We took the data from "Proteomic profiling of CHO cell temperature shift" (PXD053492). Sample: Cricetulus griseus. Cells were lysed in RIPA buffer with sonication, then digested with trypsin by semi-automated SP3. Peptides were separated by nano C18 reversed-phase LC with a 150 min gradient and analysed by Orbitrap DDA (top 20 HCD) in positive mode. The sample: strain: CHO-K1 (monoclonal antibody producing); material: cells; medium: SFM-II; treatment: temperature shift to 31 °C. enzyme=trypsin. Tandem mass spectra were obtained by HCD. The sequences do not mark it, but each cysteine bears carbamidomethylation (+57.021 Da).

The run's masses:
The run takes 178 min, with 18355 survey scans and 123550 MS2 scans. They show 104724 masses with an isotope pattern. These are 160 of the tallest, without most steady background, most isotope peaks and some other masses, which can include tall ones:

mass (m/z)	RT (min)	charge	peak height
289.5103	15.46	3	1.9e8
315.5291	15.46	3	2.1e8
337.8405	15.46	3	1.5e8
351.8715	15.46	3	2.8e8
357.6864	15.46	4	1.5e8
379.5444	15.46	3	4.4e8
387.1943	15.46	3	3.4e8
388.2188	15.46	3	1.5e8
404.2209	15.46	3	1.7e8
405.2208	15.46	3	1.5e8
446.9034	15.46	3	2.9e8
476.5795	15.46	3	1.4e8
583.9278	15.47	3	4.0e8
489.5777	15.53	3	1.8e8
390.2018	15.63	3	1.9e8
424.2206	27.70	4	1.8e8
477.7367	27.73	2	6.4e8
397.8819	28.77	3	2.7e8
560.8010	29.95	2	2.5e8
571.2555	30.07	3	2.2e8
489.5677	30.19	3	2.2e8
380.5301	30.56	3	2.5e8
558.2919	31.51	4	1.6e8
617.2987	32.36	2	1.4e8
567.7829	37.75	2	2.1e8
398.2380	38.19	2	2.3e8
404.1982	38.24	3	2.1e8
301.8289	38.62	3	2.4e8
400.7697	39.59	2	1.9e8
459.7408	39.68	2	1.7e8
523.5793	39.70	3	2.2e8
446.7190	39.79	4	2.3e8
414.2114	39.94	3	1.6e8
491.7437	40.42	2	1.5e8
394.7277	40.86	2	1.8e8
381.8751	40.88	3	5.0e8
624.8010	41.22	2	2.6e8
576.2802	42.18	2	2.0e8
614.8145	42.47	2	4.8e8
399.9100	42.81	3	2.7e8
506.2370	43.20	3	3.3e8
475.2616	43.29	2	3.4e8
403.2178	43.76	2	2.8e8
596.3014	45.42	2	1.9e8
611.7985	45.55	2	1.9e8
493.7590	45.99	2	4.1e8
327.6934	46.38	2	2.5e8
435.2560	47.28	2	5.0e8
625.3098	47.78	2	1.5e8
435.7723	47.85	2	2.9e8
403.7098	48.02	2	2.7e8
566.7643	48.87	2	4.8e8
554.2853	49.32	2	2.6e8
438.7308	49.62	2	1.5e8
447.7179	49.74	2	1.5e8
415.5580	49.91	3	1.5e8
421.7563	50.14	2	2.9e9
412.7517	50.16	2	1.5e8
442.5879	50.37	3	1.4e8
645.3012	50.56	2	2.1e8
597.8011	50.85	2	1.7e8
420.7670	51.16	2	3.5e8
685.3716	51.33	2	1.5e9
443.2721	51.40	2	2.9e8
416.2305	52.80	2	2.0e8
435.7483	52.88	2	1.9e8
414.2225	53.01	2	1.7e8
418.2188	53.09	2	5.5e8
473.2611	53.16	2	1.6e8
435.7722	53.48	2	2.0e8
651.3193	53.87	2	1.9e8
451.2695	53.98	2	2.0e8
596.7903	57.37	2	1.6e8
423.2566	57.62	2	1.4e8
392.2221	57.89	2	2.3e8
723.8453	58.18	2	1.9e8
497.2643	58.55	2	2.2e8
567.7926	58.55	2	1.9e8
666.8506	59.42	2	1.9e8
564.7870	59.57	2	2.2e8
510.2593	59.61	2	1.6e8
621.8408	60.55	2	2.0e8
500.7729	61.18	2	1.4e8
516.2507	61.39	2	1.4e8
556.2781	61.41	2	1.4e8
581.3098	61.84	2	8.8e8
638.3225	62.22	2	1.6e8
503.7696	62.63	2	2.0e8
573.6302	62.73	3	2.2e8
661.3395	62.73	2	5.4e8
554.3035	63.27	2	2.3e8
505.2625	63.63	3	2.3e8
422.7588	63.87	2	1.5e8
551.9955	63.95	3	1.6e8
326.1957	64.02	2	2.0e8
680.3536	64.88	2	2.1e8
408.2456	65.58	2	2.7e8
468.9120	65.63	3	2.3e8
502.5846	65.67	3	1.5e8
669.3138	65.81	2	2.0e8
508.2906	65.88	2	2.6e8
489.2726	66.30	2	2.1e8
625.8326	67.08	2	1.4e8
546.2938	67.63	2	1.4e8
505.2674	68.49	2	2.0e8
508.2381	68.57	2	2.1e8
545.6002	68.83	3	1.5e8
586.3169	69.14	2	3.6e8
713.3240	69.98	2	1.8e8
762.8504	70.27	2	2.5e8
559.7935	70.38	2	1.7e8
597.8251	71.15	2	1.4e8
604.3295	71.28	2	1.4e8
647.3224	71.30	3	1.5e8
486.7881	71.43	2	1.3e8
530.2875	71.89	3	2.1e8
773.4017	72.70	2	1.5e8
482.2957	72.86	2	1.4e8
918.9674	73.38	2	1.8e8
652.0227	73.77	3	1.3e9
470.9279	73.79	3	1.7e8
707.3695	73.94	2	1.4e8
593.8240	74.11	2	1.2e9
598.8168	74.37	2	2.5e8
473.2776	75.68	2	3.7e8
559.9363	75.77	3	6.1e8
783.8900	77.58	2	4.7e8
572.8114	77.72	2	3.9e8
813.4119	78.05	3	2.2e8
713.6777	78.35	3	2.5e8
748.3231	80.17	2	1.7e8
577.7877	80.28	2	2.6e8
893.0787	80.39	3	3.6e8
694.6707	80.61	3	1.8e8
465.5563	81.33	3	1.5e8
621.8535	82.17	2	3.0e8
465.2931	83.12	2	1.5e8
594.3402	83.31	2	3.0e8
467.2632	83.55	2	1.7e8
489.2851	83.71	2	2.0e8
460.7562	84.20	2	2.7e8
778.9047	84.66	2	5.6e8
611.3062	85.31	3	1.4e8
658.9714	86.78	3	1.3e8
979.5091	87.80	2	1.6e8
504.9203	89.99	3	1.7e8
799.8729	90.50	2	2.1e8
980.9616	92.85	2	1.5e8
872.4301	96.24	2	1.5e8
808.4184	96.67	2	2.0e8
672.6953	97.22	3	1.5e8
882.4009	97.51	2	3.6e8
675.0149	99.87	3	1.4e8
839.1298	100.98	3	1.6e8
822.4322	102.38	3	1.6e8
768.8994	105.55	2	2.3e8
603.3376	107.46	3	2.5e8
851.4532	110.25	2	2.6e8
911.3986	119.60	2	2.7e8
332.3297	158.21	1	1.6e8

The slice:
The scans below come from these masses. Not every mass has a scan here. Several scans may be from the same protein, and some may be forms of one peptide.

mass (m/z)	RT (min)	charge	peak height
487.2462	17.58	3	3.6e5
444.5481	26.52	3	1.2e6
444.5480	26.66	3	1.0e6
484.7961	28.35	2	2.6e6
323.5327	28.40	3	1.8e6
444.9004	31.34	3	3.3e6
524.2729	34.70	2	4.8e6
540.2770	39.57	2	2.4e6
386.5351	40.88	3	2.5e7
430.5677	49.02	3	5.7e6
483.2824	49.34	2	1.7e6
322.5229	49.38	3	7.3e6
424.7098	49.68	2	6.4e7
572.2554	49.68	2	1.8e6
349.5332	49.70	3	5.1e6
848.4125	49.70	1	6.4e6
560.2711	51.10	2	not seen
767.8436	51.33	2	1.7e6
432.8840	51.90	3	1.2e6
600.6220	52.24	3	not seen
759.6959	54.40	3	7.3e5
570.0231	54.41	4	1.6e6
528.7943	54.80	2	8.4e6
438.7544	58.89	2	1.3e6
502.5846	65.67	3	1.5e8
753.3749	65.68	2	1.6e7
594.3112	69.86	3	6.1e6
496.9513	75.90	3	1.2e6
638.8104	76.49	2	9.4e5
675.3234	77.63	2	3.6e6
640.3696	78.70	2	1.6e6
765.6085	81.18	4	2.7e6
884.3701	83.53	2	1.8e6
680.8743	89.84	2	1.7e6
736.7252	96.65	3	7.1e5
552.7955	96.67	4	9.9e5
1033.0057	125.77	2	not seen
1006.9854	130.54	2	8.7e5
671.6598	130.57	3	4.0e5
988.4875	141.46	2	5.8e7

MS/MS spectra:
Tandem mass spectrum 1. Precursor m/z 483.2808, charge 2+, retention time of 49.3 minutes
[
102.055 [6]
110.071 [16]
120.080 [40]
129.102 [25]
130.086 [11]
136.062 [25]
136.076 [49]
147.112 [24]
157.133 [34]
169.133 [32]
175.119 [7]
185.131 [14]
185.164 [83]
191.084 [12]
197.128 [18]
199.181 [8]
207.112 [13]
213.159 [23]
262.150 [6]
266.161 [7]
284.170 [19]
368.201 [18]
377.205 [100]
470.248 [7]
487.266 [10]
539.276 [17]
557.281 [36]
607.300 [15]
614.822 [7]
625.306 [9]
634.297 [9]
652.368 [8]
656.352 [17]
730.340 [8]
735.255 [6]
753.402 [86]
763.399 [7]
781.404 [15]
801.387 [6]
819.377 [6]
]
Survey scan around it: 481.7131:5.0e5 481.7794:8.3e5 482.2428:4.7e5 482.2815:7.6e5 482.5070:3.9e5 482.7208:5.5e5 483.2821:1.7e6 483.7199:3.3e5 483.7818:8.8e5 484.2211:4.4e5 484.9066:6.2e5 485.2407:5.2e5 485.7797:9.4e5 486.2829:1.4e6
Possible sequences:
1. VLPVSWHK (near certain, 99%)
Source protein: Lactadherin isoform X5 (Mfge8, A0A9J7JJT4)
Peak labels: 110.071 [Imm-H], 129.102 [y1-H2O], 130.086 [y1-NH3], 147.112 [y1], 169.133 [PV-CO internal], 185.164 [a2], 197.128 [PV internal], 213.159 [b2], 266.161 [y2-H2O], 284.170 [y2], 368.201 [y6-H2O++], 377.205 [y6++], 470.248 [y3], 539.276 [y4-H2O], 557.281 [y4], 607.300 [PVSWH internal], 656.352 [y5], 753.402 [y6]

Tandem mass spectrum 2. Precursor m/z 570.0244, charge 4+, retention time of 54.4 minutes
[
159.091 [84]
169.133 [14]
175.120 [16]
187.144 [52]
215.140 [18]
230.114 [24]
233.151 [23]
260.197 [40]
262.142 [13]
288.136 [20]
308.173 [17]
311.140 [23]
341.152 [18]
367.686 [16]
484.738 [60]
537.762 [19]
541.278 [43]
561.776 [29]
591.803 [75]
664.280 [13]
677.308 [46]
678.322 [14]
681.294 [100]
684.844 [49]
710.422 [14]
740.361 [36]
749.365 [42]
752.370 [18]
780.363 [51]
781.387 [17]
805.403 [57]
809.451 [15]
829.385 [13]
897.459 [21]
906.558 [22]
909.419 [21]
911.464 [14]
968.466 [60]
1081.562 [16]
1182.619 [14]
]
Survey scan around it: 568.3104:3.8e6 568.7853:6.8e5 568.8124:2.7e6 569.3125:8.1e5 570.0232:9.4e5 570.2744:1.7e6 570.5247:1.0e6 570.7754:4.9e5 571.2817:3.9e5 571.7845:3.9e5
Possible sequences:
1. VAHSNDGVEWTIYKEQGTDK (near certain, 99%)
Source protein: Lactadherin isoform X5 (Mfge8, A0A9J7JJT4)
Peak labels: 159.091 [Imm-W], 187.144 [TI-CO internal], 215.140 [TI internal], 262.142 [y2], 288.136 [WT internal], 308.173 [b3], 341.152 [b7++], 484.738 [y8++], 541.278 [y9++], 591.803 [y10++], 664.280 [b7-NH3], 677.308 [y6], 681.294 [b7], 684.844 [y11++], 740.361 [y12-H2O++], 749.365 [y12++], 752.370 [a8], 780.363 [b8], 805.403 [y7], 909.419 [b9], 968.466 [y8], 1081.562 [y9], 1182.619 [y10]

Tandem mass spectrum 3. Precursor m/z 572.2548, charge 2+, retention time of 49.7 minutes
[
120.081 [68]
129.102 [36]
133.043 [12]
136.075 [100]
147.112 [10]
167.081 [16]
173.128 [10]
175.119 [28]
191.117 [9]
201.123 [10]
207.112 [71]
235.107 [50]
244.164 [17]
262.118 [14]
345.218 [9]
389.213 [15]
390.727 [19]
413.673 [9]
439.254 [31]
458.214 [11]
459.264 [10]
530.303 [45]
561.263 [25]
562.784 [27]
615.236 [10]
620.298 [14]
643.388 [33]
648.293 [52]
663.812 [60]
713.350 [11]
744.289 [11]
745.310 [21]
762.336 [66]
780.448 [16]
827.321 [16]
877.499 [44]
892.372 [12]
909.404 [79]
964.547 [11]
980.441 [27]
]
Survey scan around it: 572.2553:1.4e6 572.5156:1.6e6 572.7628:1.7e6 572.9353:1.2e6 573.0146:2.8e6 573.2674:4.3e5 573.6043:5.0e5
Possible sequences:
1. YAFNSGDVDR (near certain, 99%)
Source protein: 26S proteasome non-ATPase regulatory subunit 13 (Psmd13, A0A098KXC9)
Peak labels: 120.081 [Imm-F], 136.075 [Imm-Y], 175.119 [y1], 207.112 [a2], 235.107 [b2], 262.118 [FN internal], 389.213 [y3], 561.263 [y5], 648.293 [y6], 745.310 [y7-NH3], 762.336 [y7], 892.372 [y8-NH3], 909.404 [y8], 980.441 [y9]

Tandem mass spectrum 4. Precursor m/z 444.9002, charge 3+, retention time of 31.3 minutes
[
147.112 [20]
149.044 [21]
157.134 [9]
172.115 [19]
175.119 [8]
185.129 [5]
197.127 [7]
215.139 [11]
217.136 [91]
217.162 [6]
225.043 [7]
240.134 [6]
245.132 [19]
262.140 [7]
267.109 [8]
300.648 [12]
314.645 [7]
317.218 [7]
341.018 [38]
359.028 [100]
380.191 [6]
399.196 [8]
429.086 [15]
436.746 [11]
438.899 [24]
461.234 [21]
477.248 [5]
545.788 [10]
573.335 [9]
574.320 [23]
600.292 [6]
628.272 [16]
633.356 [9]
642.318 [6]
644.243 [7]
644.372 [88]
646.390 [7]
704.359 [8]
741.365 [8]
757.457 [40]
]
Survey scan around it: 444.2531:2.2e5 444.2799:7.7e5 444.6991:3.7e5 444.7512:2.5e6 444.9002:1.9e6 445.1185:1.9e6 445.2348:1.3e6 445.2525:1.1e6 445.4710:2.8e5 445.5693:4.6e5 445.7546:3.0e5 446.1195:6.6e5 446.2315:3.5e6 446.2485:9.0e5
Possible sequences:
1. ELHEHLLAQDK (near certain, 99%)
Source protein: Carnitine O-palmitoyltransferase 2, mitochondrial (Cpt2, G3GTN3)
Peak labels: 147.112 [y1], 215.139 [a2], 262.140 [y2], 314.645 [b5-H2O++], 380.191 [b3], 438.899 [prec-H2O+++], 461.234 [y4], 477.248 [y8++], 545.788 [y9++], 574.320 [y5], 628.272 [b5-H2O], 741.365 [b6-H2O]

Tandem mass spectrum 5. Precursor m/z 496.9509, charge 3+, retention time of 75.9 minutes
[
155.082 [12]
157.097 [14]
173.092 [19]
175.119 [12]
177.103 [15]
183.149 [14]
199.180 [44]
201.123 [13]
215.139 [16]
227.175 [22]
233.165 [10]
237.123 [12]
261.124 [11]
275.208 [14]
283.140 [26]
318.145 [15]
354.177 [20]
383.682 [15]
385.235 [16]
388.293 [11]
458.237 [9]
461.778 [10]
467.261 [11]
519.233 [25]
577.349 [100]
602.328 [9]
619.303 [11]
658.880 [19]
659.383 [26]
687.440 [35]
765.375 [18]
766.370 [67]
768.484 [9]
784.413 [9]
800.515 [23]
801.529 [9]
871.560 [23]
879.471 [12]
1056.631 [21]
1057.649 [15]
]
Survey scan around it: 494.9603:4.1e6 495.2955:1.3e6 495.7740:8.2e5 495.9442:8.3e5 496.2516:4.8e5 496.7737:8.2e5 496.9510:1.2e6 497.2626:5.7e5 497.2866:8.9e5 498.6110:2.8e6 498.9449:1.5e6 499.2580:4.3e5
Possible sequences:
1. ATYPGQAIAEVLKK (near certain, 99%)
Source protein: Lactadherin isoform X5 (Mfge8, A0A9J7JJT4)
Peak labels: 155.082 [b2-H2O], 173.092 [b2], 275.208 [y2], 283.140 [PGQ internal], 318.145 [b3-H2O], 354.177 [PGQA internal], 385.235 [y11+++], 388.293 [y3], 467.261 [PGQAI internal], 577.349 [y11++], 658.880 [y12++], 659.383 [y12++ isotope], 687.440 [y6], 800.515 [y7], 871.560 [y8], 1056.631 [y10]

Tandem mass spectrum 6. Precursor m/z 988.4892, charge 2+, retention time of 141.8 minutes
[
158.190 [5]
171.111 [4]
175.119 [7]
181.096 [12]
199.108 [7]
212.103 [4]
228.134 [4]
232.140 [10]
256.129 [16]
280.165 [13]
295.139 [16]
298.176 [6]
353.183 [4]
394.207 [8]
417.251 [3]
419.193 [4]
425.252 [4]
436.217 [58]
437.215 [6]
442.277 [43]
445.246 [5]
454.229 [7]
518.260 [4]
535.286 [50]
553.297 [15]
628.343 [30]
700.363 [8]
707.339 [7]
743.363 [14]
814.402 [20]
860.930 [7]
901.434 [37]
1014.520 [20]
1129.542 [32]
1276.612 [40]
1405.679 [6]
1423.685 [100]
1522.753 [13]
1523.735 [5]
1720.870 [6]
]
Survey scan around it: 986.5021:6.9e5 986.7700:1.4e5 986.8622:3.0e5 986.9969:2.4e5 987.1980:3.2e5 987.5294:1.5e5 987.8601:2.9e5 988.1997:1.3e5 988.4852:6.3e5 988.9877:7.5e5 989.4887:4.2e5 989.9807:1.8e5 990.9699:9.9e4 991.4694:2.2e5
Possible sequences:
1. [Acetyl]-VNPTVFFDISADGEPLGR (near certain, 99%)
Source protein: Peptidyl-prolyl cis-trans isomerase A (PPIA, P14851)
Peak labels: 171.111 [LG internal], 175.119 [y1], 181.096 [PT-H2O internal], 199.108 [PT internal], 212.103 [NP internal], 228.134 [a2], 232.140 [y2], 256.129 [b2], 280.165 [PTV-H2O internal], 298.176 [PTV internal], 353.183 [b3], 425.252 [y4-NH3], 436.217 [b4-H2O], 442.277 [y4], 445.246 [PTVF internal], 454.229 [b4], 535.286 [b5-H2O], 553.297 [b5], 628.343 [y6], 700.363 [b6], 707.339 [PTVFFD internal], 743.363 [y7], 814.402 [y8], 860.930 [y16++], 901.434 [y9], 1014.520 [y10], 1129.542 [y11], 1276.612 [y12], 1423.685 [y13], 1522.753 [y14], 1720.870 [y16]

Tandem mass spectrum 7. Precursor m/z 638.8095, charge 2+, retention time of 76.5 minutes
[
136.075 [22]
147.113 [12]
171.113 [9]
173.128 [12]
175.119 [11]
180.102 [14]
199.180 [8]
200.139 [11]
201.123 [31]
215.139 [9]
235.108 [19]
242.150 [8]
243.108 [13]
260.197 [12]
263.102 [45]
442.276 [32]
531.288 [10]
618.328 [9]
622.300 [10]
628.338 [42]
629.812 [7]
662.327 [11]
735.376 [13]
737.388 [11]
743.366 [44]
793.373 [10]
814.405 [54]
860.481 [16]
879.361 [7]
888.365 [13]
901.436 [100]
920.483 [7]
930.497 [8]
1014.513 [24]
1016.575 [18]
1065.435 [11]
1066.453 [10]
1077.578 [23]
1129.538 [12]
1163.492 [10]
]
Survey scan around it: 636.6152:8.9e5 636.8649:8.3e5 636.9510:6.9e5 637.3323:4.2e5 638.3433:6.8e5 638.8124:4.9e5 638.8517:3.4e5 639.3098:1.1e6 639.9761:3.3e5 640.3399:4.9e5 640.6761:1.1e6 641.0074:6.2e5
Relative to scan 6, the neutral mass is about 699.36 Da lighter. Shared peaks include scan 6's y1, y4, y6, y7, y8, y9, y10 and y11.
Possible sequences:
1. FDISADGEPLGR (near certain, 99%)
Source protein: Peptidyl-prolyl cis-trans isomerase A (PPIA, P14851)
Peak labels: 171.113 [LG internal], 173.128 [IS-CO internal], 175.119 [y1], 201.123 [IS internal], 235.108 [a2], 263.102 [b2], 442.276 [y4], 628.338 [y6], 629.812 [prec-H2O++], 743.366 [y7], 814.405 [y8], 901.436 [y9], 1014.513 [y10], 1129.538 [y11]

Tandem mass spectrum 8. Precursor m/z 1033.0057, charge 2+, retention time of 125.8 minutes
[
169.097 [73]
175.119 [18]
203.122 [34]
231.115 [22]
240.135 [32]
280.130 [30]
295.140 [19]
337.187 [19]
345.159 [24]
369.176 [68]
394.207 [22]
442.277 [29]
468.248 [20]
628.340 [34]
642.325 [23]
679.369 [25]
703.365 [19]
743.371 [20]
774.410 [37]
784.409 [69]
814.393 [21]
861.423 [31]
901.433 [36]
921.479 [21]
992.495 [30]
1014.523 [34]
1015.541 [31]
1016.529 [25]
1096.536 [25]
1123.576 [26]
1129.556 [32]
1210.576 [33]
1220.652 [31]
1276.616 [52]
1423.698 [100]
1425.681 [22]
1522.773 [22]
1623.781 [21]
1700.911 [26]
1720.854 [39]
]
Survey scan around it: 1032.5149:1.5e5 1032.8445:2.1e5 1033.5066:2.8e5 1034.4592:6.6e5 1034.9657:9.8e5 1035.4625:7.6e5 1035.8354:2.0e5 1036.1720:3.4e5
Against scan 7, this peptide measures about 788.39 Da heavier. Recurring here: scan 7's y1, y4, y6, y7, y8, y9, y10 and y11.
Possible sequences:
1. MVNPTVFFDISADGEPLGR (near certain, 99%)
Source protein: Peptidyl-prolyl cis-trans isomerase A (PPIA, P14851)
Peak labels: 175.119 [y1], 203.122 [a2], 231.115 [b2], 345.159 [b3], 442.277 [y4], 628.340 [y6], 642.325 [b6], 743.371 [y7], 814.393 [y8], 901.433 [y9], 1014.523 [y10], 1129.556 [y11], 1276.616 [y12], 1423.698 [y13], 1522.773 [y14], 1623.781 [y15], 1720.854 [y16]

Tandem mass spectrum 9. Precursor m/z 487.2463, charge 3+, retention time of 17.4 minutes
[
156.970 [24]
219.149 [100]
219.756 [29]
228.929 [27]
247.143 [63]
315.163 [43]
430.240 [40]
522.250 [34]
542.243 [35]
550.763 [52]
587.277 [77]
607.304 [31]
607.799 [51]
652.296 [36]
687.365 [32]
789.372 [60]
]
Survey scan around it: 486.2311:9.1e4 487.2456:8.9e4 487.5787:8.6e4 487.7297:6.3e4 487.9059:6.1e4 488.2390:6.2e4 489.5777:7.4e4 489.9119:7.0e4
Possible sequences:
1. VFLGNSDNNSHKK (very likely, 90%)
Source protein: Lactadherin isoform X5 (Mfge8, A0A9J7JJT4)
Peak labels: 219.149 [a2], 247.143 [b2], 522.250 [y9++], 542.243 [y10-NH3++], 550.763 [y10++], 607.304 [y11++]

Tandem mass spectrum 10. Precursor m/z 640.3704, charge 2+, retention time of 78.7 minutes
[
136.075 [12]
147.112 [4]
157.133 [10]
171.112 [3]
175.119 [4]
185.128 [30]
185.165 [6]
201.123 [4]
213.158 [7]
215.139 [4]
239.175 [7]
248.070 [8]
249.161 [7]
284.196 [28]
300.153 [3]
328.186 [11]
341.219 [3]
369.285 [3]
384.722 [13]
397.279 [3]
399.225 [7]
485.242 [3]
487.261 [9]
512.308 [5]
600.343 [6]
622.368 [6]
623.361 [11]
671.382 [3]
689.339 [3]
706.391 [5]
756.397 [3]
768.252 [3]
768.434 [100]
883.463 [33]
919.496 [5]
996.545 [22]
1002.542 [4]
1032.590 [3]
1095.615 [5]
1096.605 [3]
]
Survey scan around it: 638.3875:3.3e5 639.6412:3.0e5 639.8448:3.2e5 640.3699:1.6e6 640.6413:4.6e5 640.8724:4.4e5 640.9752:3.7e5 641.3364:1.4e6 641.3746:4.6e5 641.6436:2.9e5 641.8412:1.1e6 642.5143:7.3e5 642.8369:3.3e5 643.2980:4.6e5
Possible sequences:
1. LAVLDPALSPQR (near certain, 99%)
Source protein: Zinc finger SWIM domain-containing protein 8 isoform X2 (Zswim8, A0A9J7J604)
Peak labels: 157.133 [a2], 171.112 [AV internal], 175.119 [y1], 185.128 [b2], 185.165 [VL-CO internal], 201.123 [LS internal], 213.158 [VL internal], 284.196 [b3], 328.186 [VLD internal], 369.285 [a4], 384.722 [y7++], 397.279 [b4], 399.225 [AVLD internal], 487.261 [y4], 512.308 [b5], 600.343 [y5], 671.382 [y6], 768.434 [y7], 883.463 [y8], 996.545 [y9], 1095.615 [y10]

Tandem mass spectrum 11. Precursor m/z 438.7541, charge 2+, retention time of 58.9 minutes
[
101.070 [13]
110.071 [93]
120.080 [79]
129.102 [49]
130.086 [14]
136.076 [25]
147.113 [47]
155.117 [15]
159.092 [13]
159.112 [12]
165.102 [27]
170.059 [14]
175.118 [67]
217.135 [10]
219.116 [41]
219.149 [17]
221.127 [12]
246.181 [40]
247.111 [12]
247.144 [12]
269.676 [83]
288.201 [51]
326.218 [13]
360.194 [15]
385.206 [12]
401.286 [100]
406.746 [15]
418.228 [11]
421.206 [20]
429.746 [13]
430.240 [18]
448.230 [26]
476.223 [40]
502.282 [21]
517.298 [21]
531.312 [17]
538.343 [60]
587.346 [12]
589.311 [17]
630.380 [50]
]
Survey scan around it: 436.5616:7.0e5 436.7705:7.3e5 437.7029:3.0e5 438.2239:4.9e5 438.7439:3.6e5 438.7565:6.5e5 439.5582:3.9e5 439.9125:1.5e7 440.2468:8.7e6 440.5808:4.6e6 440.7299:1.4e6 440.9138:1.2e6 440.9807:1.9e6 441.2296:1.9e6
Possible sequences:
1. [Gln->pyro-Glu]-QNIHLIR (very likely, 95%)
Source protein: Probable ribosome biogenesis protein RLP24 (Rsl24d1, G3GRJ5)
Peak labels: 101.070 [Imm-Q], 110.071 [Imm-H], 175.118 [y1], 269.676 [y4++], 288.201 [y2], 326.218 [y5++], 401.286 [y3], 429.746 [prec-H2O++], 430.240 [prec-NH3++], 448.230 [a4], 476.223 [b4], 538.343 [y4], 589.311 [b5]
Looks chimeric with: M[Oxidation]VLVGDVK [z=2] - 147.113 [y1], 246.181 [y2], 247.111 [b2], 360.194 [b3], 418.228 [y4], 517.298 [y5], 630.380 [y6]

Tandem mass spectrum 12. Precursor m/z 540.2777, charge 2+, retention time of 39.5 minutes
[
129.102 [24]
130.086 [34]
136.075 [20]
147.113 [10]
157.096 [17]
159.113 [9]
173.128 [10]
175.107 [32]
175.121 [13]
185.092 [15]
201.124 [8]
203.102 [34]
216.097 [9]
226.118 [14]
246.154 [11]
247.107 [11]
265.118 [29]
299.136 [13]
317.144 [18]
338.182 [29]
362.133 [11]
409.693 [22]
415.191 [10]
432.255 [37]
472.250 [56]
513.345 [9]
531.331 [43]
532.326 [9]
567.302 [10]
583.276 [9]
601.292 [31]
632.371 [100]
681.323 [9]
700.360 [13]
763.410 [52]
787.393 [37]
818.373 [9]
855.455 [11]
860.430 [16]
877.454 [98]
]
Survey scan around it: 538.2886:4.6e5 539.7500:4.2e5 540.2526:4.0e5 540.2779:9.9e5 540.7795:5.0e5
Possible sequences:
1. TTNMTVSAVR (near certain, 99%)
Source protein: Carnitine O-palmitoyltransferase 2, mitochondrial (Cpt2, G3GTN3)
Peak labels: 173.128 [TV-CO internal], 175.107 [a2], 185.092 [b2-H2O], 201.124 [TV internal], 203.102 [b2], 216.097 [TN internal], 299.136 [b3-H2O], 317.144 [b3], 432.255 [y4], 632.371 [y6], 763.410 [y7], 860.430 [y8-NH3], 877.454 [y8]
Looks chimeric with: EYSVEPEAR [z=2] - 246.154 [y2], 472.250 [y4], 601.292 [y5], 700.360 [y6], 787.393 [y7]

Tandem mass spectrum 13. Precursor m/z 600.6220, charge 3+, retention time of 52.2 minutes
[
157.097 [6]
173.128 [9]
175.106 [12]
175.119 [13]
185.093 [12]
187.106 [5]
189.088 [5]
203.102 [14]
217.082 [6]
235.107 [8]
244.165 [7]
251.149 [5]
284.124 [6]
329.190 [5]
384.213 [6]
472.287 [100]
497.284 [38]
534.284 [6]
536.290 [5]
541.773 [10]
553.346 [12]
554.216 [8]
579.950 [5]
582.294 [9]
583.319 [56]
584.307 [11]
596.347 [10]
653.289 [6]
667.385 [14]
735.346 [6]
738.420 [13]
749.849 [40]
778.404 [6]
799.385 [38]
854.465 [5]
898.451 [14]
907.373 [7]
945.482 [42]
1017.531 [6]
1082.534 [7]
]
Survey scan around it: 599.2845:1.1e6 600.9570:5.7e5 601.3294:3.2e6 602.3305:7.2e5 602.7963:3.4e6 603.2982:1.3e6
Possible sequences:
1. TTVSEAEHPLLCEGTR (very likely, 90%)
Source protein: Zinc finger SWIM domain-containing protein 8 isoform X2 (Zswim8, A0A9J7J604)
Peak labels: 175.106 [a2], 175.119 [y1], 185.093 [b2-H2O], 203.102 [b2], 541.773 [y9++], 735.346 [y6], 749.849 [y13++], 799.385 [y14++], 945.482 [y8], 1082.534 [y9]

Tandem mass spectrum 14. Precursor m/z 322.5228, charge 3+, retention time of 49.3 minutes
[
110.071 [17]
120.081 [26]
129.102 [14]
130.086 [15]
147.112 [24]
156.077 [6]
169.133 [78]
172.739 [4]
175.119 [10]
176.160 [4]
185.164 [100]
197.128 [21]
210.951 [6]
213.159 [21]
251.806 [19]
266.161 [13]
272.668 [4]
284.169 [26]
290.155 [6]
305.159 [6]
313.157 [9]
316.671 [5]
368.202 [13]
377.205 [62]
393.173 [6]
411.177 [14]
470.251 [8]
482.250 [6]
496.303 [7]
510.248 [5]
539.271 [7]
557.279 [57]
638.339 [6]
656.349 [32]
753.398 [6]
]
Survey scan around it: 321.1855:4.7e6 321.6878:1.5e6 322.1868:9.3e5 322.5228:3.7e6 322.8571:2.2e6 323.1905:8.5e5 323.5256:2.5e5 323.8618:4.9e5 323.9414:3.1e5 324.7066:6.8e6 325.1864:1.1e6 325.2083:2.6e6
The same neutral mass as scan 1, in a different charge state and at about the same time. Recurring here: that scan's b2, y1, y2, y3, y4, y5, y6 and y6++.
Possible sequences:
1. VLPVSWHK (near certain, 99%)
Source protein: Lactadherin isoform X5 (Mfge8, A0A9J7JJT4)
Peak labels: 110.071 [Imm-H], 129.102 [y1-H2O], 130.086 [y1-NH3], 147.112 [y1], 169.133 [PV-CO internal], 185.164 [a2], 197.128 [PV internal], 213.159 [b2], 251.806 [y6+++], 266.161 [y2-H2O], 284.169 [y2], 368.202 [y6-H2O++], 377.205 [y6++], 411.177 [SWH internal], 470.251 [y3], 539.271 [y4-H2O], 557.279 [y4], 638.339 [y5-H2O], 656.349 [y5], 753.398 [y6]

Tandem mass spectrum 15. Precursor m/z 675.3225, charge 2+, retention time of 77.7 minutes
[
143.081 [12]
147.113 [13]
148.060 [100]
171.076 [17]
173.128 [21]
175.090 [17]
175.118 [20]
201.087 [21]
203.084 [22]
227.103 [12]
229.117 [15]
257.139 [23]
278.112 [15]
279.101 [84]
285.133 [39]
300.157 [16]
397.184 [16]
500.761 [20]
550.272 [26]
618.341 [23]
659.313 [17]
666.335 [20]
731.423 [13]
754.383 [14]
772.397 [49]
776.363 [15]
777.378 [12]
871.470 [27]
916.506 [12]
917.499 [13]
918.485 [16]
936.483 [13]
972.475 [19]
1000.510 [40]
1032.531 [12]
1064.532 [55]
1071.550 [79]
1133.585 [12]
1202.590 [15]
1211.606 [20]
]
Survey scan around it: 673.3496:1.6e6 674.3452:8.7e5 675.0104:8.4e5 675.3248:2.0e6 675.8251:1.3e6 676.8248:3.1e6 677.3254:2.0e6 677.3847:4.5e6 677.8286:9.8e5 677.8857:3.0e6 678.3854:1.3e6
Possible sequences:
1. VKEGMNIVEAME (near certain, 99%)
Source protein: Peptidyl-prolyl cis-trans isomerase A (PPIA, P14851)
Peak labels: 148.060 [y1], 175.090 [AM-CO internal], 201.087 [EA internal], 203.084 [AM internal], 229.117 [VE internal], 279.101 [y2], 300.157 [VEA internal], 500.761 [b9++], 659.313 [b6], 754.383 [b7-H2O], 772.397 [b7], 871.470 [b8], 1000.510 [b9], 1071.550 [b10], 1202.590 [b11]

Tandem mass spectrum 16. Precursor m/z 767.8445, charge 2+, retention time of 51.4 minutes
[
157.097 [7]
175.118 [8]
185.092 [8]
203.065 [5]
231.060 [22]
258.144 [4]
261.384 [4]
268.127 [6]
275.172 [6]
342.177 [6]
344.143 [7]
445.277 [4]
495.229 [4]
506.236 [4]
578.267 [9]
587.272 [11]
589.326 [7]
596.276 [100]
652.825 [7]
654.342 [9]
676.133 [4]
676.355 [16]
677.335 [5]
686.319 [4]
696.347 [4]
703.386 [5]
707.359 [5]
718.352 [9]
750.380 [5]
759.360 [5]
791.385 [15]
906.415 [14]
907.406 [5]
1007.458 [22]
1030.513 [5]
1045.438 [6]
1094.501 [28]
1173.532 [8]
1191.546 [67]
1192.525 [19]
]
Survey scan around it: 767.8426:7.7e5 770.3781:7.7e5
Possible sequences:
1. DDLPSTDDSGSGLQK (near certain, 99%)
Source protein: Zinc finger SWIM domain-containing protein 8 isoform X2 (Zswim8, A0A9J7J604)
Peak labels: 157.097 [PS-CO internal], 185.092 [PS internal], 203.065 [a2], 231.060 [b2], 258.144 [y2-NH3], 275.172 [y2], 344.143 [b3], 445.277 [y4], 495.229 [y10-H2O++], 587.272 [y12-H2O++], 589.326 [y6], 596.276 [y12++], 652.825 [y13++], 676.355 [y7], 791.385 [y8], 906.415 [y9], 1007.458 [y10], 1094.501 [y11], 1173.532 [y12-H2O], 1191.546 [y12]

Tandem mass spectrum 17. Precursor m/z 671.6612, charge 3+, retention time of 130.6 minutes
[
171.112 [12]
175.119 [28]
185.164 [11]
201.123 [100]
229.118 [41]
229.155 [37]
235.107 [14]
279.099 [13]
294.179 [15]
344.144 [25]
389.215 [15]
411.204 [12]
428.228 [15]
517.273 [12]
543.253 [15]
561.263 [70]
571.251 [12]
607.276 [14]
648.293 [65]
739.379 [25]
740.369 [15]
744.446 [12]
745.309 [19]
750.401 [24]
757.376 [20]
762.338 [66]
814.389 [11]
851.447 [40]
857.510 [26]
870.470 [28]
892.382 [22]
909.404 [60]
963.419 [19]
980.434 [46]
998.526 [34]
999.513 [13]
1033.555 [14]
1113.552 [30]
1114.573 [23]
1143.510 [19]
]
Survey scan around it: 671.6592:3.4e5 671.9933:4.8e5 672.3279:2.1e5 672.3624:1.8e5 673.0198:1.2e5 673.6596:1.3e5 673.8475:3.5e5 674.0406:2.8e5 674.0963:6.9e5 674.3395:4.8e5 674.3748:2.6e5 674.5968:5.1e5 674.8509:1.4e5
Relative to scan 3, this peptide measures about 869.47 Da heavier. The peaks in common include scan 3's y1, y3, y5, y6, y7, y8 and y9.
Possible sequences:
1. QWLIDTLYAFNSGDVDR (near certain, 99%)
Source protein: 26S proteasome non-ATPase regulatory subunit 13 (Psmd13, A0A098KXC9)
Peak labels: 175.119 [y1], 201.123 [ID-CO internal], 229.118 [ID internal], 235.107 [YA internal], 389.215 [y3], 411.204 [b3-NH3], 428.228 [b3], 543.253 [y5-H2O], 561.263 [y5], 648.293 [y6], 739.379 [b6-H2O], 740.369 [b6-NH3], 745.309 [y7-NH3], 757.376 [b6], 762.338 [y7], 870.470 [b7], 892.382 [y8-NH3], 909.404 [y8], 963.419 [y9-NH3], 980.434 [y9], 1143.510 [y10]

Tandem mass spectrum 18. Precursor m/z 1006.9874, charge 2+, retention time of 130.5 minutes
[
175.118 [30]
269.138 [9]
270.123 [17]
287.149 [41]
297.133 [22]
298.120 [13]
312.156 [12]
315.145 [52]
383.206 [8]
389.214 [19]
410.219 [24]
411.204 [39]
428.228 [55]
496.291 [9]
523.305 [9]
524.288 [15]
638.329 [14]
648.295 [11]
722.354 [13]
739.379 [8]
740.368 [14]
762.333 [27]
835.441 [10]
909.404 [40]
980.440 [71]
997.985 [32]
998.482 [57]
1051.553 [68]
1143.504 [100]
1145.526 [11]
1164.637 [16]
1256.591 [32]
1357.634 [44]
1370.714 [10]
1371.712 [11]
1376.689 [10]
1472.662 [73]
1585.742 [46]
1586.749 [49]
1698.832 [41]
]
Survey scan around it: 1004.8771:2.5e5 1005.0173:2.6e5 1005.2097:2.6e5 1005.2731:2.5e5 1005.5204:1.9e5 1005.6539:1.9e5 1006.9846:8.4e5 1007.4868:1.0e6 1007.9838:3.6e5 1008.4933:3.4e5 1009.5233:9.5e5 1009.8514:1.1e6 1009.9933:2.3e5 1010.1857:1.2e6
The same neutral mass as scan 17, in a different charge state and at about the same time. Recurring here: that scan's b3, y1, y3, y6, y7, y8, y9 and y10.
Possible sequences:
1. QWLIDTLYAFNSGDVDR (near certain, 99%)
Source protein: 26S proteasome non-ATPase regulatory subunit 13 (Psmd13, A0A098KXC9)
Peak labels: 175.118 [y1], 287.149 [a2], 297.133 [b2-H2O], 298.120 [b2-NH3], 315.145 [b2], 389.214 [y3], 410.219 [b3-H2O], 411.204 [b3-NH3], 428.228 [b3], 523.305 [b4-H2O], 524.288 [b4-NH3], 638.329 [b5-H2O], 648.295 [y6], 739.379 [b6-H2O], 762.333 [y7], 909.404 [y8], 980.440 [y9], 997.985 [prec-H2O++], 998.482 [prec-NH3++], 1143.504 [y10], 1256.591 [y11], 1357.634 [y12], 1472.662 [y13], 1585.742 [y14], 1586.749 [y14 isotope], 1698.832 [y15]

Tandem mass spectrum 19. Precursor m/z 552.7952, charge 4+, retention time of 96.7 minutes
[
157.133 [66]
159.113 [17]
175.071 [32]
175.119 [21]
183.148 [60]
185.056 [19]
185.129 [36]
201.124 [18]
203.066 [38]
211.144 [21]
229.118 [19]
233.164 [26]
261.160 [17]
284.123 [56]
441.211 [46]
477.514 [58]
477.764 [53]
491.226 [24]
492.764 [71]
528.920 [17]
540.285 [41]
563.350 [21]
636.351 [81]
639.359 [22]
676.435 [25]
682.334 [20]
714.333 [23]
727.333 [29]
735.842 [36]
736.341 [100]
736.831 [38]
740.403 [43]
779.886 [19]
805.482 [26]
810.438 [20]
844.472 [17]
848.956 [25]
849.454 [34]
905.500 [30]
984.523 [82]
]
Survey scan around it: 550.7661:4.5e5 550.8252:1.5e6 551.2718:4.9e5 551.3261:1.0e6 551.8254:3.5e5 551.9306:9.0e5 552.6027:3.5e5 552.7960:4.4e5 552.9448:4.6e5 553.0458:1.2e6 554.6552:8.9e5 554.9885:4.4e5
Possible sequences:
1. DSVPLDDQLKLPFTVVHER (near certain, 99%)
Source protein: GPI transamidase component PIG-S (Pigs, G3IK45)
Peak labels: 175.071 [a2], 175.119 [y1], 185.056 [b2-H2O], 203.066 [b2], 284.123 [b3-H2O], 477.514 [y16++++], 477.764 [y16++++ isotope], 492.764 [y8++], 540.285 [y4], 636.351 [y16+++], 639.359 [y5], 740.403 [y6], 848.956 [y14++], 849.454 [y14++ isotope], 905.500 [y15++], 984.523 [y8]

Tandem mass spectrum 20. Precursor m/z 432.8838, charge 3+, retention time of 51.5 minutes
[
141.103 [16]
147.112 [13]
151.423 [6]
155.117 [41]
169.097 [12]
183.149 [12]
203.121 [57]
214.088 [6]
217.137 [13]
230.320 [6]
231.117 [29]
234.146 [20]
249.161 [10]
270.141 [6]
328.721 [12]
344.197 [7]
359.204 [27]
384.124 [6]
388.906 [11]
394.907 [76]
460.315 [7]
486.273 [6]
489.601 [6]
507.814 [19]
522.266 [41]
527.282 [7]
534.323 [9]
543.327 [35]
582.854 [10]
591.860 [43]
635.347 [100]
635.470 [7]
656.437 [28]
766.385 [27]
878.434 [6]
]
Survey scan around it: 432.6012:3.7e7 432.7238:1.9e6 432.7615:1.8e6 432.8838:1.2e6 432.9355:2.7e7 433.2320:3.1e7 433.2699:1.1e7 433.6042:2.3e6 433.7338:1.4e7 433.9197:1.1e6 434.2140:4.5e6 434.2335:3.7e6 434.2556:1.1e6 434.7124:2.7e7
Possible sequences: unidentified

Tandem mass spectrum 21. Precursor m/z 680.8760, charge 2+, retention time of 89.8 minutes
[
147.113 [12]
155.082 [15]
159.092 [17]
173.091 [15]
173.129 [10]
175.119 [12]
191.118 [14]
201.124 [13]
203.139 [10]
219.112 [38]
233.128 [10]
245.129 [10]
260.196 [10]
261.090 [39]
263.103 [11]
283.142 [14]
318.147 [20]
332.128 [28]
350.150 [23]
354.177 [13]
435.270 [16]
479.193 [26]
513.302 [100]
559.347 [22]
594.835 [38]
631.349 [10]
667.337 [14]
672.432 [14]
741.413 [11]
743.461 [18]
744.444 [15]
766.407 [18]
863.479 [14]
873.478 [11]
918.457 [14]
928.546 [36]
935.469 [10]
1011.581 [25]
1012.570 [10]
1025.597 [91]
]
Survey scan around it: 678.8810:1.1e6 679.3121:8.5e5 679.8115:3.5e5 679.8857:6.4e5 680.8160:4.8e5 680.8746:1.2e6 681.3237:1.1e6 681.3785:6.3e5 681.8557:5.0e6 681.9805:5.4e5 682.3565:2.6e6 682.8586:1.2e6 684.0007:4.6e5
Relative to scan 5, this peptide measures about 128.09 Da lighter. Recurring here: that scan's b2. Shifted by that mass: scan 5's y2 to 147.113 (y1 here), y3 to 260.196 (y2 here), y6 to 559.347 (y5 here), y7 to 672.432 (y6 here), y8 to 743.461 (y7 here).
Possible sequences:
1. ATYPGQAIAEVLK (near certain, 99%)
Source protein: Lactadherin isoform X5 (Mfge8, A0A9J7JJT4)
Peak labels: 147.113 [y1], 155.082 [b2-H2O], 173.091 [b2], 260.196 [y2], 283.142 [PGQ internal], 318.147 [b3-H2O], 354.177 [PGQA internal], 513.302 [y10++], 559.347 [y5], 594.835 [y11++], 672.432 [y6], 743.461 [y7], 928.546 [y9], 1025.597 [y10]

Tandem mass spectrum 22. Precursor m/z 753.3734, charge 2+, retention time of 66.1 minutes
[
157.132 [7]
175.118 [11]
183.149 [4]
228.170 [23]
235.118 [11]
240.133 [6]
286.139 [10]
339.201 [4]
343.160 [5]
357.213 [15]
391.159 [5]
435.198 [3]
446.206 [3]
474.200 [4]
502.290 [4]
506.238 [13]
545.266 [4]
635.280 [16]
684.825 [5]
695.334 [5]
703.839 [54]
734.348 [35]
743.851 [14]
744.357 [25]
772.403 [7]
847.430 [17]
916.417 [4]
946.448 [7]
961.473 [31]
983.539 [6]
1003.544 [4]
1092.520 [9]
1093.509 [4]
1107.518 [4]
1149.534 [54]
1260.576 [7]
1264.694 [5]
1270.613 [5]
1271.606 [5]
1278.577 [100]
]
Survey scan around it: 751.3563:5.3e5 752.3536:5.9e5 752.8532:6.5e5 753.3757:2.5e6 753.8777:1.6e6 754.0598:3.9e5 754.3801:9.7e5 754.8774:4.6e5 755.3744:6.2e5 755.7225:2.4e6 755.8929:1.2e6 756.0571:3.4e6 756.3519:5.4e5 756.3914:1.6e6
Possible sequences:
1. VKEGMNIVEAMER (near certain, 99%)
Source protein: Peptidyl-prolyl cis-trans isomerase A (PPIA, P14851)
Peak labels: 175.118 [y1], 228.170 [b2], 339.201 [b3-H2O], 357.213 [b3], 435.198 [y3], 446.206 [KEGM internal], 506.238 [y4], 635.280 [y5], 703.839 [y12++], 734.348 [y6], 772.403 [b7], 847.430 [y7], 961.473 [y8], 1092.520 [y9], 1149.534 [y10], 1260.576 [y11-H2O], 1278.577 [y11]

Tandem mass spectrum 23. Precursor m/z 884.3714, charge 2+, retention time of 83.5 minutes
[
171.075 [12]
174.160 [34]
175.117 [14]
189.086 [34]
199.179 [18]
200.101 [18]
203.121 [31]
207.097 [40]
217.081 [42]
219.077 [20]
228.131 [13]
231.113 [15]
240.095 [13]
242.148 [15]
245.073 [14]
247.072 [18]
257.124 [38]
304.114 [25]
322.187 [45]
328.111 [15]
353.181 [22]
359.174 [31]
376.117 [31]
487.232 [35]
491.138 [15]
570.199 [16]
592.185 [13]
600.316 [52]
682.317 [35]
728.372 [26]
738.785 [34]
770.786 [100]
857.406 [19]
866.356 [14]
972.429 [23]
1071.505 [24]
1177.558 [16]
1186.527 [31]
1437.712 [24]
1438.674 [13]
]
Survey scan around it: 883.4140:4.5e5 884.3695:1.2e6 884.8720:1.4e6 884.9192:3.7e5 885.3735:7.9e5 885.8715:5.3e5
Possible sequences:
1. MVQQLQEDVDMEDTS (near certain, 99%)
Source protein: Probable ribosome biogenesis protein RLP24 (Rsl24d1, G3GRJ5)
Peak labels: 189.086 [y2-H2O], 203.121 [a2], 207.097 [y2], 231.113 [b2], 304.114 [y3-H2O], 359.174 [b3], 376.117 [DME internal], 487.232 [b4], 491.138 [DMED internal], 600.316 [b5], 728.372 [b6], 857.406 [b7], 972.429 [b8], 1071.505 [b9], 1186.527 [b10]

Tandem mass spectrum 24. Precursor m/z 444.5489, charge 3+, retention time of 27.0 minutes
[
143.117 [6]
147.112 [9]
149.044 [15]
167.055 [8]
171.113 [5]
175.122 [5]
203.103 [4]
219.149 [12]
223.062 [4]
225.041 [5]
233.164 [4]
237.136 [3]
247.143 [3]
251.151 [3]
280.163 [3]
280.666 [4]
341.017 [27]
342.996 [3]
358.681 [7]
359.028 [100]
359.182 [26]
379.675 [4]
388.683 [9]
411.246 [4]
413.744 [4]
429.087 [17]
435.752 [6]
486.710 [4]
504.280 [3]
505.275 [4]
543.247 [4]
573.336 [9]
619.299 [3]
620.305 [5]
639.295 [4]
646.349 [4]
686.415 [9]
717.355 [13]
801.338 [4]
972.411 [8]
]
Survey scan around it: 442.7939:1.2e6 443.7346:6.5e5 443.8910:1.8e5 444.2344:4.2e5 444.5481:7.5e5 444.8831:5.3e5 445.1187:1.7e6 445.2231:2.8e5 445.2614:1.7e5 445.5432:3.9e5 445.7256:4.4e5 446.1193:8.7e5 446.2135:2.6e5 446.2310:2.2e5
Relative to scan 9, the neutral mass is about 128.09 Da lighter. Recurring here: scan 9's b2. Moved by the same mass, divided by the ion's charge: scan 9's y10++ to 486.710 (y9++ here), y11++ to 543.247 (y10++ here).
Possible sequences:
1. VFLGNSDNNSHK (very likely, 90%)
Source protein: Lactadherin isoform X5 (Mfge8, A0A9J7JJT4)
Peak labels: 147.112 [y1], 219.149 [a2], 247.143 [b2], 486.710 [y9++], 543.247 [y10++], 801.338 [y7], 972.411 [y9]

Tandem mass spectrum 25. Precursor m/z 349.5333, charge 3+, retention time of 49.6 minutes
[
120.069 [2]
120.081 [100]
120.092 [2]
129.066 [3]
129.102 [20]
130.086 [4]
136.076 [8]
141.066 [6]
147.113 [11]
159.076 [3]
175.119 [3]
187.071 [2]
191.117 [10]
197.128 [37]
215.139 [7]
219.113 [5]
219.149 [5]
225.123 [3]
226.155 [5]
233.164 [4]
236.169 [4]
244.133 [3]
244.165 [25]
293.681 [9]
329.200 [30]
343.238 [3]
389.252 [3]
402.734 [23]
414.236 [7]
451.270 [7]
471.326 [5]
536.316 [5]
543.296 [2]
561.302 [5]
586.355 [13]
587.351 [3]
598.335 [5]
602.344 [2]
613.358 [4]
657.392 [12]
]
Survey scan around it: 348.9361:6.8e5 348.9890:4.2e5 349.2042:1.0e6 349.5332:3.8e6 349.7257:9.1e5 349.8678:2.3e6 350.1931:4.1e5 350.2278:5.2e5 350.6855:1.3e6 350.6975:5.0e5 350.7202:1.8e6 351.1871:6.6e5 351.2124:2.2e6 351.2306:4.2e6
Possible sequences:
1. ELFADKVPK (near certain, 99%)
Source protein: Peptidyl-prolyl cis-trans isomerase A (PPIA, P14851)
Peak labels: 120.081 [Imm-F], 129.102 [y1-H2O], 130.086 [y1-NH3], 147.113 [y1], 159.076 [AD-CO internal], 187.071 [AD internal], 191.117 [FA-CO internal], 197.128 [VP internal], 215.139 [a2], 219.113 [FA internal], 225.123 [b2-H2O], 226.155 [y2-H2O], 236.169 [y4++], 244.165 [y2], 293.681 [y5++], 329.200 [y6++], 343.238 [y3], 402.734 [y7++], 414.236 [ADKV internal], 471.326 [y4], 586.355 [y5], 657.392 [y6]

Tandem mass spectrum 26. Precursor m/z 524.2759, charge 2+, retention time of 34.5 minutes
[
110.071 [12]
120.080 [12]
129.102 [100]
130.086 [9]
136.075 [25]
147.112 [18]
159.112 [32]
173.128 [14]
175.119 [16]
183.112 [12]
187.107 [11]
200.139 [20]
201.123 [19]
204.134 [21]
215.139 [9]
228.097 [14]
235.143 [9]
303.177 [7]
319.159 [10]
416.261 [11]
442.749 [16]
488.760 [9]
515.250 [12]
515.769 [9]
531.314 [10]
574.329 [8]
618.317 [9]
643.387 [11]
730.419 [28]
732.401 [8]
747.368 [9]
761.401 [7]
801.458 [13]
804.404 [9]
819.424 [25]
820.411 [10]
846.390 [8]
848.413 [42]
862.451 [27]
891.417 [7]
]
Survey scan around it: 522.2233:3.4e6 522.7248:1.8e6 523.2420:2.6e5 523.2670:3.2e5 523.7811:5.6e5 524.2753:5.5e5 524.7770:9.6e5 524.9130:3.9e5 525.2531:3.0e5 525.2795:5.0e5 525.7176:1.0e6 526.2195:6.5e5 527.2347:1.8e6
Possible sequences:
1. AKTEWLDGK (near certain, 99%)
Source protein: Peptidyl-prolyl cis-trans isomerase A (PPIA, P14851)
Peak labels: 129.102 [y1-H2O], 130.086 [y1-NH3], 147.112 [y1], 183.112 [b2-NH3], 187.107 [y2-NH3], 200.139 [b2], 204.134 [y2], 319.159 [y3], 488.760 [y8++], 515.769 [prec-NH3++], 618.317 [y5], 747.368 [y6], 848.413 [y7]

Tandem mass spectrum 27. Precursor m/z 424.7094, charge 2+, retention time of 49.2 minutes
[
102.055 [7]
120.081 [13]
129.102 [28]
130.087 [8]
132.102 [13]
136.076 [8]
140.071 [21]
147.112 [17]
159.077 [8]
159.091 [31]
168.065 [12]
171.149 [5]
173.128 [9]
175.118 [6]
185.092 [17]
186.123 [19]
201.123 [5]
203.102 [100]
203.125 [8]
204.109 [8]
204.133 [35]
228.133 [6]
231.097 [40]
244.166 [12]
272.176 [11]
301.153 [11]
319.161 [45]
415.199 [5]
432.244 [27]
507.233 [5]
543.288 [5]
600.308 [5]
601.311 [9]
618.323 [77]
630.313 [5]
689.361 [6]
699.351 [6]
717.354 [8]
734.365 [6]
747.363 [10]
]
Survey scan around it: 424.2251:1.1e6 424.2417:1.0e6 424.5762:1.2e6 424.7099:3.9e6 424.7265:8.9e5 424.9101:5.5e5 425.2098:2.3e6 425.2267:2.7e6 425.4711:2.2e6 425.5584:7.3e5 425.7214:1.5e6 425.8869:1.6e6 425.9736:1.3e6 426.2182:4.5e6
Relative to scan 26, the neutral mass is about 199.13 Da lighter. Recurring here: that scan's y1, y2, y3, y5 and y6.
Possible sequences:
1. TEWLDGK (near certain, 99%)
Source protein: Peptidyl-prolyl cis-trans isomerase A (PPIA, P14851)
Peak labels: 102.055 [Imm-E], 129.102 [y1-H2O], 130.087 [y1-NH3], 147.112 [y1], 159.091 [Imm-W], 186.123 [y2-H2O], 203.102 [a2], 204.133 [y2], 231.097 [b2], 301.153 [y3-H2O], 319.161 [y3], 415.199 [WLD internal], 432.244 [y4], 600.308 [y5-H2O], 618.323 [y5], 747.363 [y6]

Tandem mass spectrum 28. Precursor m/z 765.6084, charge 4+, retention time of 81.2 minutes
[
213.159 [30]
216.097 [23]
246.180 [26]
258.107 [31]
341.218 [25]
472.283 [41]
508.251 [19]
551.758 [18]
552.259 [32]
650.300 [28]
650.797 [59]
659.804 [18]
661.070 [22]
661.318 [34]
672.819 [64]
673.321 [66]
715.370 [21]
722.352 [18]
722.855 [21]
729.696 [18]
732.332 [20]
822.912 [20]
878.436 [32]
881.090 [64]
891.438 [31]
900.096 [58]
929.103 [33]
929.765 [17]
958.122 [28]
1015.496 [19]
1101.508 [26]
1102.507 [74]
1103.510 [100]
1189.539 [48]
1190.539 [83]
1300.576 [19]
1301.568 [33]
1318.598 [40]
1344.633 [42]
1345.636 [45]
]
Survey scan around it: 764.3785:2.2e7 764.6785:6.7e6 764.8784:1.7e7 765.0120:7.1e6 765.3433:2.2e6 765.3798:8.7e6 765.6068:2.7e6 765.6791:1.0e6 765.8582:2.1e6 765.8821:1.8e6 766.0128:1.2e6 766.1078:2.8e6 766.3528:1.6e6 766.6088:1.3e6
Possible sequences:
1. STSSGPDNEYLQHSIVPTMHYQDSLPR (toss-up, 60%)
Source protein: Carnitine O-palmitoyltransferase 2, mitochondrial (Cpt2, G3GTN3), if the peptide is right
Peak labels: 258.107 [b3-H2O], 472.283 [y4], 508.251 [y8++], 672.819 [y11++], 673.321 [y11++ isotope], 715.370 [y6], 722.352 [y12++], 722.855 [y12++ isotope], 878.436 [y7], 1015.496 [y8], 1344.633 [y11], 1345.636 [y11 isotope]

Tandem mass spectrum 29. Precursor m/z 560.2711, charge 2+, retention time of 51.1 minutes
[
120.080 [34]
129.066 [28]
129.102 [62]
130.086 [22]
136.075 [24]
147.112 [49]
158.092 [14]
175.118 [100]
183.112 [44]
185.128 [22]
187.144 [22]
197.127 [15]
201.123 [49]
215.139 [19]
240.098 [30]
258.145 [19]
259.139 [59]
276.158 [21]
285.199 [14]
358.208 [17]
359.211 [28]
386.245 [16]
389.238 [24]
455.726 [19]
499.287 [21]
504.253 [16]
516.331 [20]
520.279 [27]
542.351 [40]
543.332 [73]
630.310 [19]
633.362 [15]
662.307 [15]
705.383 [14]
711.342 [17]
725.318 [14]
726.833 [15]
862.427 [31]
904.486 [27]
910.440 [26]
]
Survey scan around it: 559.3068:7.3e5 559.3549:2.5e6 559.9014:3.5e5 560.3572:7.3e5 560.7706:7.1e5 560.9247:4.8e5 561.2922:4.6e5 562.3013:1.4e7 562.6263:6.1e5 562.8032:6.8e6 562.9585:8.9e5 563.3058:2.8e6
Possible sequences:
1. EQDNLMLEK (near certain, 99%)
Source protein: Zinc finger SWIM domain-containing protein 8 isoform X2 (Zswim8, A0A9J7J604)
Peak labels: 129.102 [y1-H2O], 130.086 [y1-NH3], 147.112 [y1], 240.098 [b2-H2O], 258.145 [y2-H2O], 276.158 [y2], 389.238 [y3], 520.279 [y4], 633.362 [y5], 862.427 [y7]

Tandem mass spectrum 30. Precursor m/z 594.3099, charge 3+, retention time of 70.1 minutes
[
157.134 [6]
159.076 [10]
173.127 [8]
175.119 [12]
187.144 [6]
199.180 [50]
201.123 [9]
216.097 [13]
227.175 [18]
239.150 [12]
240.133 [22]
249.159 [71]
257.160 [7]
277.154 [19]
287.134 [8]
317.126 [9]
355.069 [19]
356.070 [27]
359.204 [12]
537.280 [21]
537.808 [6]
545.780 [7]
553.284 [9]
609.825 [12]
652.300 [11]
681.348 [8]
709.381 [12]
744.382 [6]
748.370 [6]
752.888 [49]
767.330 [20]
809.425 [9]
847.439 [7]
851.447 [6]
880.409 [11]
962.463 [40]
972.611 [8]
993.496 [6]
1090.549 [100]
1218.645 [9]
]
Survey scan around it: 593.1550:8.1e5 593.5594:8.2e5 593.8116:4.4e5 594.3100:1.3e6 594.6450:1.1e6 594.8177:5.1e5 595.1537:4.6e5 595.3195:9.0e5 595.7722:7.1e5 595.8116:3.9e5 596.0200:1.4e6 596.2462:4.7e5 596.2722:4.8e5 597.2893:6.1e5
Possible sequences:
1. YLSAQKPLLDDSQFR (near certain, 99%)
Source protein: Carnitine O-palmitoyltransferase 2, mitochondrial (Cpt2, G3GTN3)
Peak labels: 159.076 [SA internal], 173.127 [LS-CO internal], 175.119 [y1], 199.180 [LL-CO internal], 201.123 [LS internal], 216.097 [SQ internal], 227.175 [LL internal], 249.159 [a2], 257.160 [QK internal], 277.154 [b2], 287.134 [SAQ internal], 537.280 [y4], 545.780 [y9++], 609.825 [y10++], 652.300 [y5], 744.382 [y13-NH3++], 752.888 [y13++], 767.330 [y6], 809.425 [y14++], 880.409 [y7], 993.496 [y8], 1090.549 [y9], 1218.645 [y10]

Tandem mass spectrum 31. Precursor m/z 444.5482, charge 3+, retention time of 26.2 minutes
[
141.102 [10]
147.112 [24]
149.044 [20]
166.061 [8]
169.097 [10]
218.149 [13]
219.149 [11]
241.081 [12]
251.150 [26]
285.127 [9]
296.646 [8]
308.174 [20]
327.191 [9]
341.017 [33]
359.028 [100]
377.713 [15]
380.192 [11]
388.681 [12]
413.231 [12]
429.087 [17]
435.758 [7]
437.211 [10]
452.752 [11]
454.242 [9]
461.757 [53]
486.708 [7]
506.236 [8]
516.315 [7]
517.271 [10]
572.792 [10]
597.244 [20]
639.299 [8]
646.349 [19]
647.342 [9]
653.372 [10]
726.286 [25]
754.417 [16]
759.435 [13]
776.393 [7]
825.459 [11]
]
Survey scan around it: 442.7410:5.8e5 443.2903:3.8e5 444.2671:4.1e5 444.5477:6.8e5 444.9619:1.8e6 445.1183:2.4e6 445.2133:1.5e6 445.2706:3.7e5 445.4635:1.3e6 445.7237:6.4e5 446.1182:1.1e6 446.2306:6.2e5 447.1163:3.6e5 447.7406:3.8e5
Possible sequences:
1. VFLGNSDNNSHK (toss-up, 60%)
Source protein: Lactadherin isoform X5 (Mfge8, A0A9J7JJT4), if the peptide is right
Peak labels: 147.112 [y1], 219.149 [a2], 486.708 [y9++]
Looks chimeric with: IHEGCEEPATHNALAK [z=4] - 218.149 [y2], 251.150 [b2], 380.192 [b3], 437.211 [b4], 516.315 [y5], 597.244 [b5], 653.372 [y6], 726.286 [b6], 754.417 [y7], 825.459 [y8]

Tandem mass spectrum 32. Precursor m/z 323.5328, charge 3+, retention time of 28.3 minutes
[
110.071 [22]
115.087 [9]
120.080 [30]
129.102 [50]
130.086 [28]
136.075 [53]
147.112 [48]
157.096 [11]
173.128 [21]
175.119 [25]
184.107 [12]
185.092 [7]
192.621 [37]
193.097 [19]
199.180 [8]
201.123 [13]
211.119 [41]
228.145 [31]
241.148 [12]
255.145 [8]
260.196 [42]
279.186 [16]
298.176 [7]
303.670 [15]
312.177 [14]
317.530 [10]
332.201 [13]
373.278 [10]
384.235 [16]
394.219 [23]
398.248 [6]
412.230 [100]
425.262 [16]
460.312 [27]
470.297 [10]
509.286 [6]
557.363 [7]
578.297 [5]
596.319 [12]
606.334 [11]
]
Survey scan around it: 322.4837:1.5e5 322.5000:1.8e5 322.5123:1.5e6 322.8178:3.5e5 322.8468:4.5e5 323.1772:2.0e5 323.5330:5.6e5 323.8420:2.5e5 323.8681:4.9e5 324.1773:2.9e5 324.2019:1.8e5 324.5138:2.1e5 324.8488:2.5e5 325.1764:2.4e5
Possible sequences:
1. ARPSPSIIK (near certain, 99%)
Source protein: Heterochromatin protein 1-binding protein 3 (Hp1bp3, G3I486)
Peak labels: 129.102 [y1-H2O], 130.086 [y1-NH3], 147.112 [y1], 157.096 [PS-CO internal], 173.128 [SI-CO internal], 185.092 [PS internal], 201.123 [SI internal], 211.119 [b2-NH3], 228.145 [b2], 255.145 [b5++], 260.196 [y2], 279.186 [y5++], 298.176 [PSI internal], 317.530 [prec-H2O+++], 373.278 [y3], 384.235 [a4], 394.219 [b4-H2O], 412.230 [b4], 460.312 [y4], 509.286 [b5], 557.363 [y5], 578.297 [b6-H2O], 596.319 [b6]

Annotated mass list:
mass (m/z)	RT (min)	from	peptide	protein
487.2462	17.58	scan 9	VFLGNSDNNSHKK	Mfge8
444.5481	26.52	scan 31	VFLGNSDNNSHK (uncertain)	Mfge8, if the peptide is right
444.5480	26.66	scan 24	VFLGNSDNNSHK	Mfge8
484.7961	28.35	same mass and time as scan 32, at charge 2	ARPSPSIIK	Hp1bp3
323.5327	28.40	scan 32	ARPSPSIIK	Hp1bp3
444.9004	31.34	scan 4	ELHEHLLAQDK	Cpt2
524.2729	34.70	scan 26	AKTEWLDGK	PPIA
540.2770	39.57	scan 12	TTNMTVSAVR	Cpt2
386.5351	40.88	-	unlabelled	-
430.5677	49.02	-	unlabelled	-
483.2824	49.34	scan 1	VLPVSWHK	Mfge8
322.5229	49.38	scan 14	VLPVSWHK	Mfge8
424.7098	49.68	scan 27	TEWLDGK	PPIA
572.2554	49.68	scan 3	YAFNSGDVDR	Psmd13
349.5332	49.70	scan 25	ELFADKVPK	PPIA
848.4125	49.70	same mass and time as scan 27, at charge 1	TEWLDGK	PPIA
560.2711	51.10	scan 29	EQDNLMLEK	Zswim8
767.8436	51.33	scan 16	DDLPSTDDSGSGLQK	Zswim8
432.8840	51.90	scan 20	unlabelled	-
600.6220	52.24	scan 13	TTVSEAEHPLLCEGTR	Zswim8
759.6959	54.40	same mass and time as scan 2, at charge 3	VAHSNDGVEWTIYKEQGTDK	Mfge8
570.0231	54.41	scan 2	VAHSNDGVEWTIYKEQGTDK	Mfge8
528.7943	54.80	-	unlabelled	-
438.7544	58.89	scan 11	[Gln->pyro-Glu]-QNIHLIR	Rsl24d1
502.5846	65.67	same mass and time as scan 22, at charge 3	VKEGMNIVEAMER	PPIA
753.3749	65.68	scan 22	VKEGMNIVEAMER	PPIA
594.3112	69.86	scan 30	YLSAQKPLLDDSQFR	Cpt2
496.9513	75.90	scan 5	ATYPGQAIAEVLKK	Mfge8
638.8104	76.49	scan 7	FDISADGEPLGR	PPIA
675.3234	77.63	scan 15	VKEGMNIVEAME	PPIA
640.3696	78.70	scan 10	LAVLDPALSPQR	Zswim8
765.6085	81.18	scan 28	STSSGPDNEYLQHSIVPTMHYQDSLPR (uncertain)	Cpt2, if the peptide is right
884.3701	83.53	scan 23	MVQQLQEDVDMEDTS	Rsl24d1
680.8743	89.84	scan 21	ATYPGQAIAEVLK	Mfge8
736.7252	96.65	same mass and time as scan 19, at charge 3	DSVPLDDQLKLPFTVVHER	Pigs
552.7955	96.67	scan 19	DSVPLDDQLKLPFTVVHER	Pigs
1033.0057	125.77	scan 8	MVNPTVFFDISADGEPLGR	PPIA
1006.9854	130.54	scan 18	QWLIDTLYAFNSGDVDR	Psmd13
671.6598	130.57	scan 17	QWLIDTLYAFNSGDVDR	Psmd13
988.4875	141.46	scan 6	[Acetyl]-VNPTVFFDISADGEPLGR	PPIA

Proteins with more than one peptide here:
- Scans 1, 2, 5, 9, 14, 21 and 24: 6 peptides of Lactadherin isoform X5 (Mfge8, A0A9J7JJT4). These scans cover residues 116-129, 426-458 and 472-479 of its 490 residues. Scan 31 may belong here too.
- Scans 3, 17 and 18: 2 peptides of 26S proteasome non-ATPase regulatory subunit 13 (Psmd13, A0A098KXC9). These scans cover residues 231-247 of its 376 residues.
- Scans 4, 12 and 30: 3 peptides of Carnitine O-palmitoyltransferase 2, mitochondrial (Cpt2, G3GTN3). These scans cover residues 65-79, 95-105 and 153-162 of its 659 residues. Scan 28 may belong here too.
- Scans 6, 7, 8, 15, 22, 25, 26 and 27: 8 peptides of Peptidyl-prolyl cis-trans isomerase A (PPIA, P14851). These scans cover residues 1-19, 23-31, 117-125 and 132-144 of its 164 residues.
- Scans 10, 13, 16 and 29: 4 peptides of Zinc finger SWIM domain-containing protein 8 isoform X2 (Zswim8, A0A9J7J604). These scans cover residues 429-440, 697-711, 970-985 and 1389-1397 of its 1903 residues.
- Scans 11 and 23: 2 peptides of Probable ribosome biogenesis protein RLP24 (Rsl24d1, G3GRJ5). These scans cover residues 129-135 and 149-163 of its 163 residues.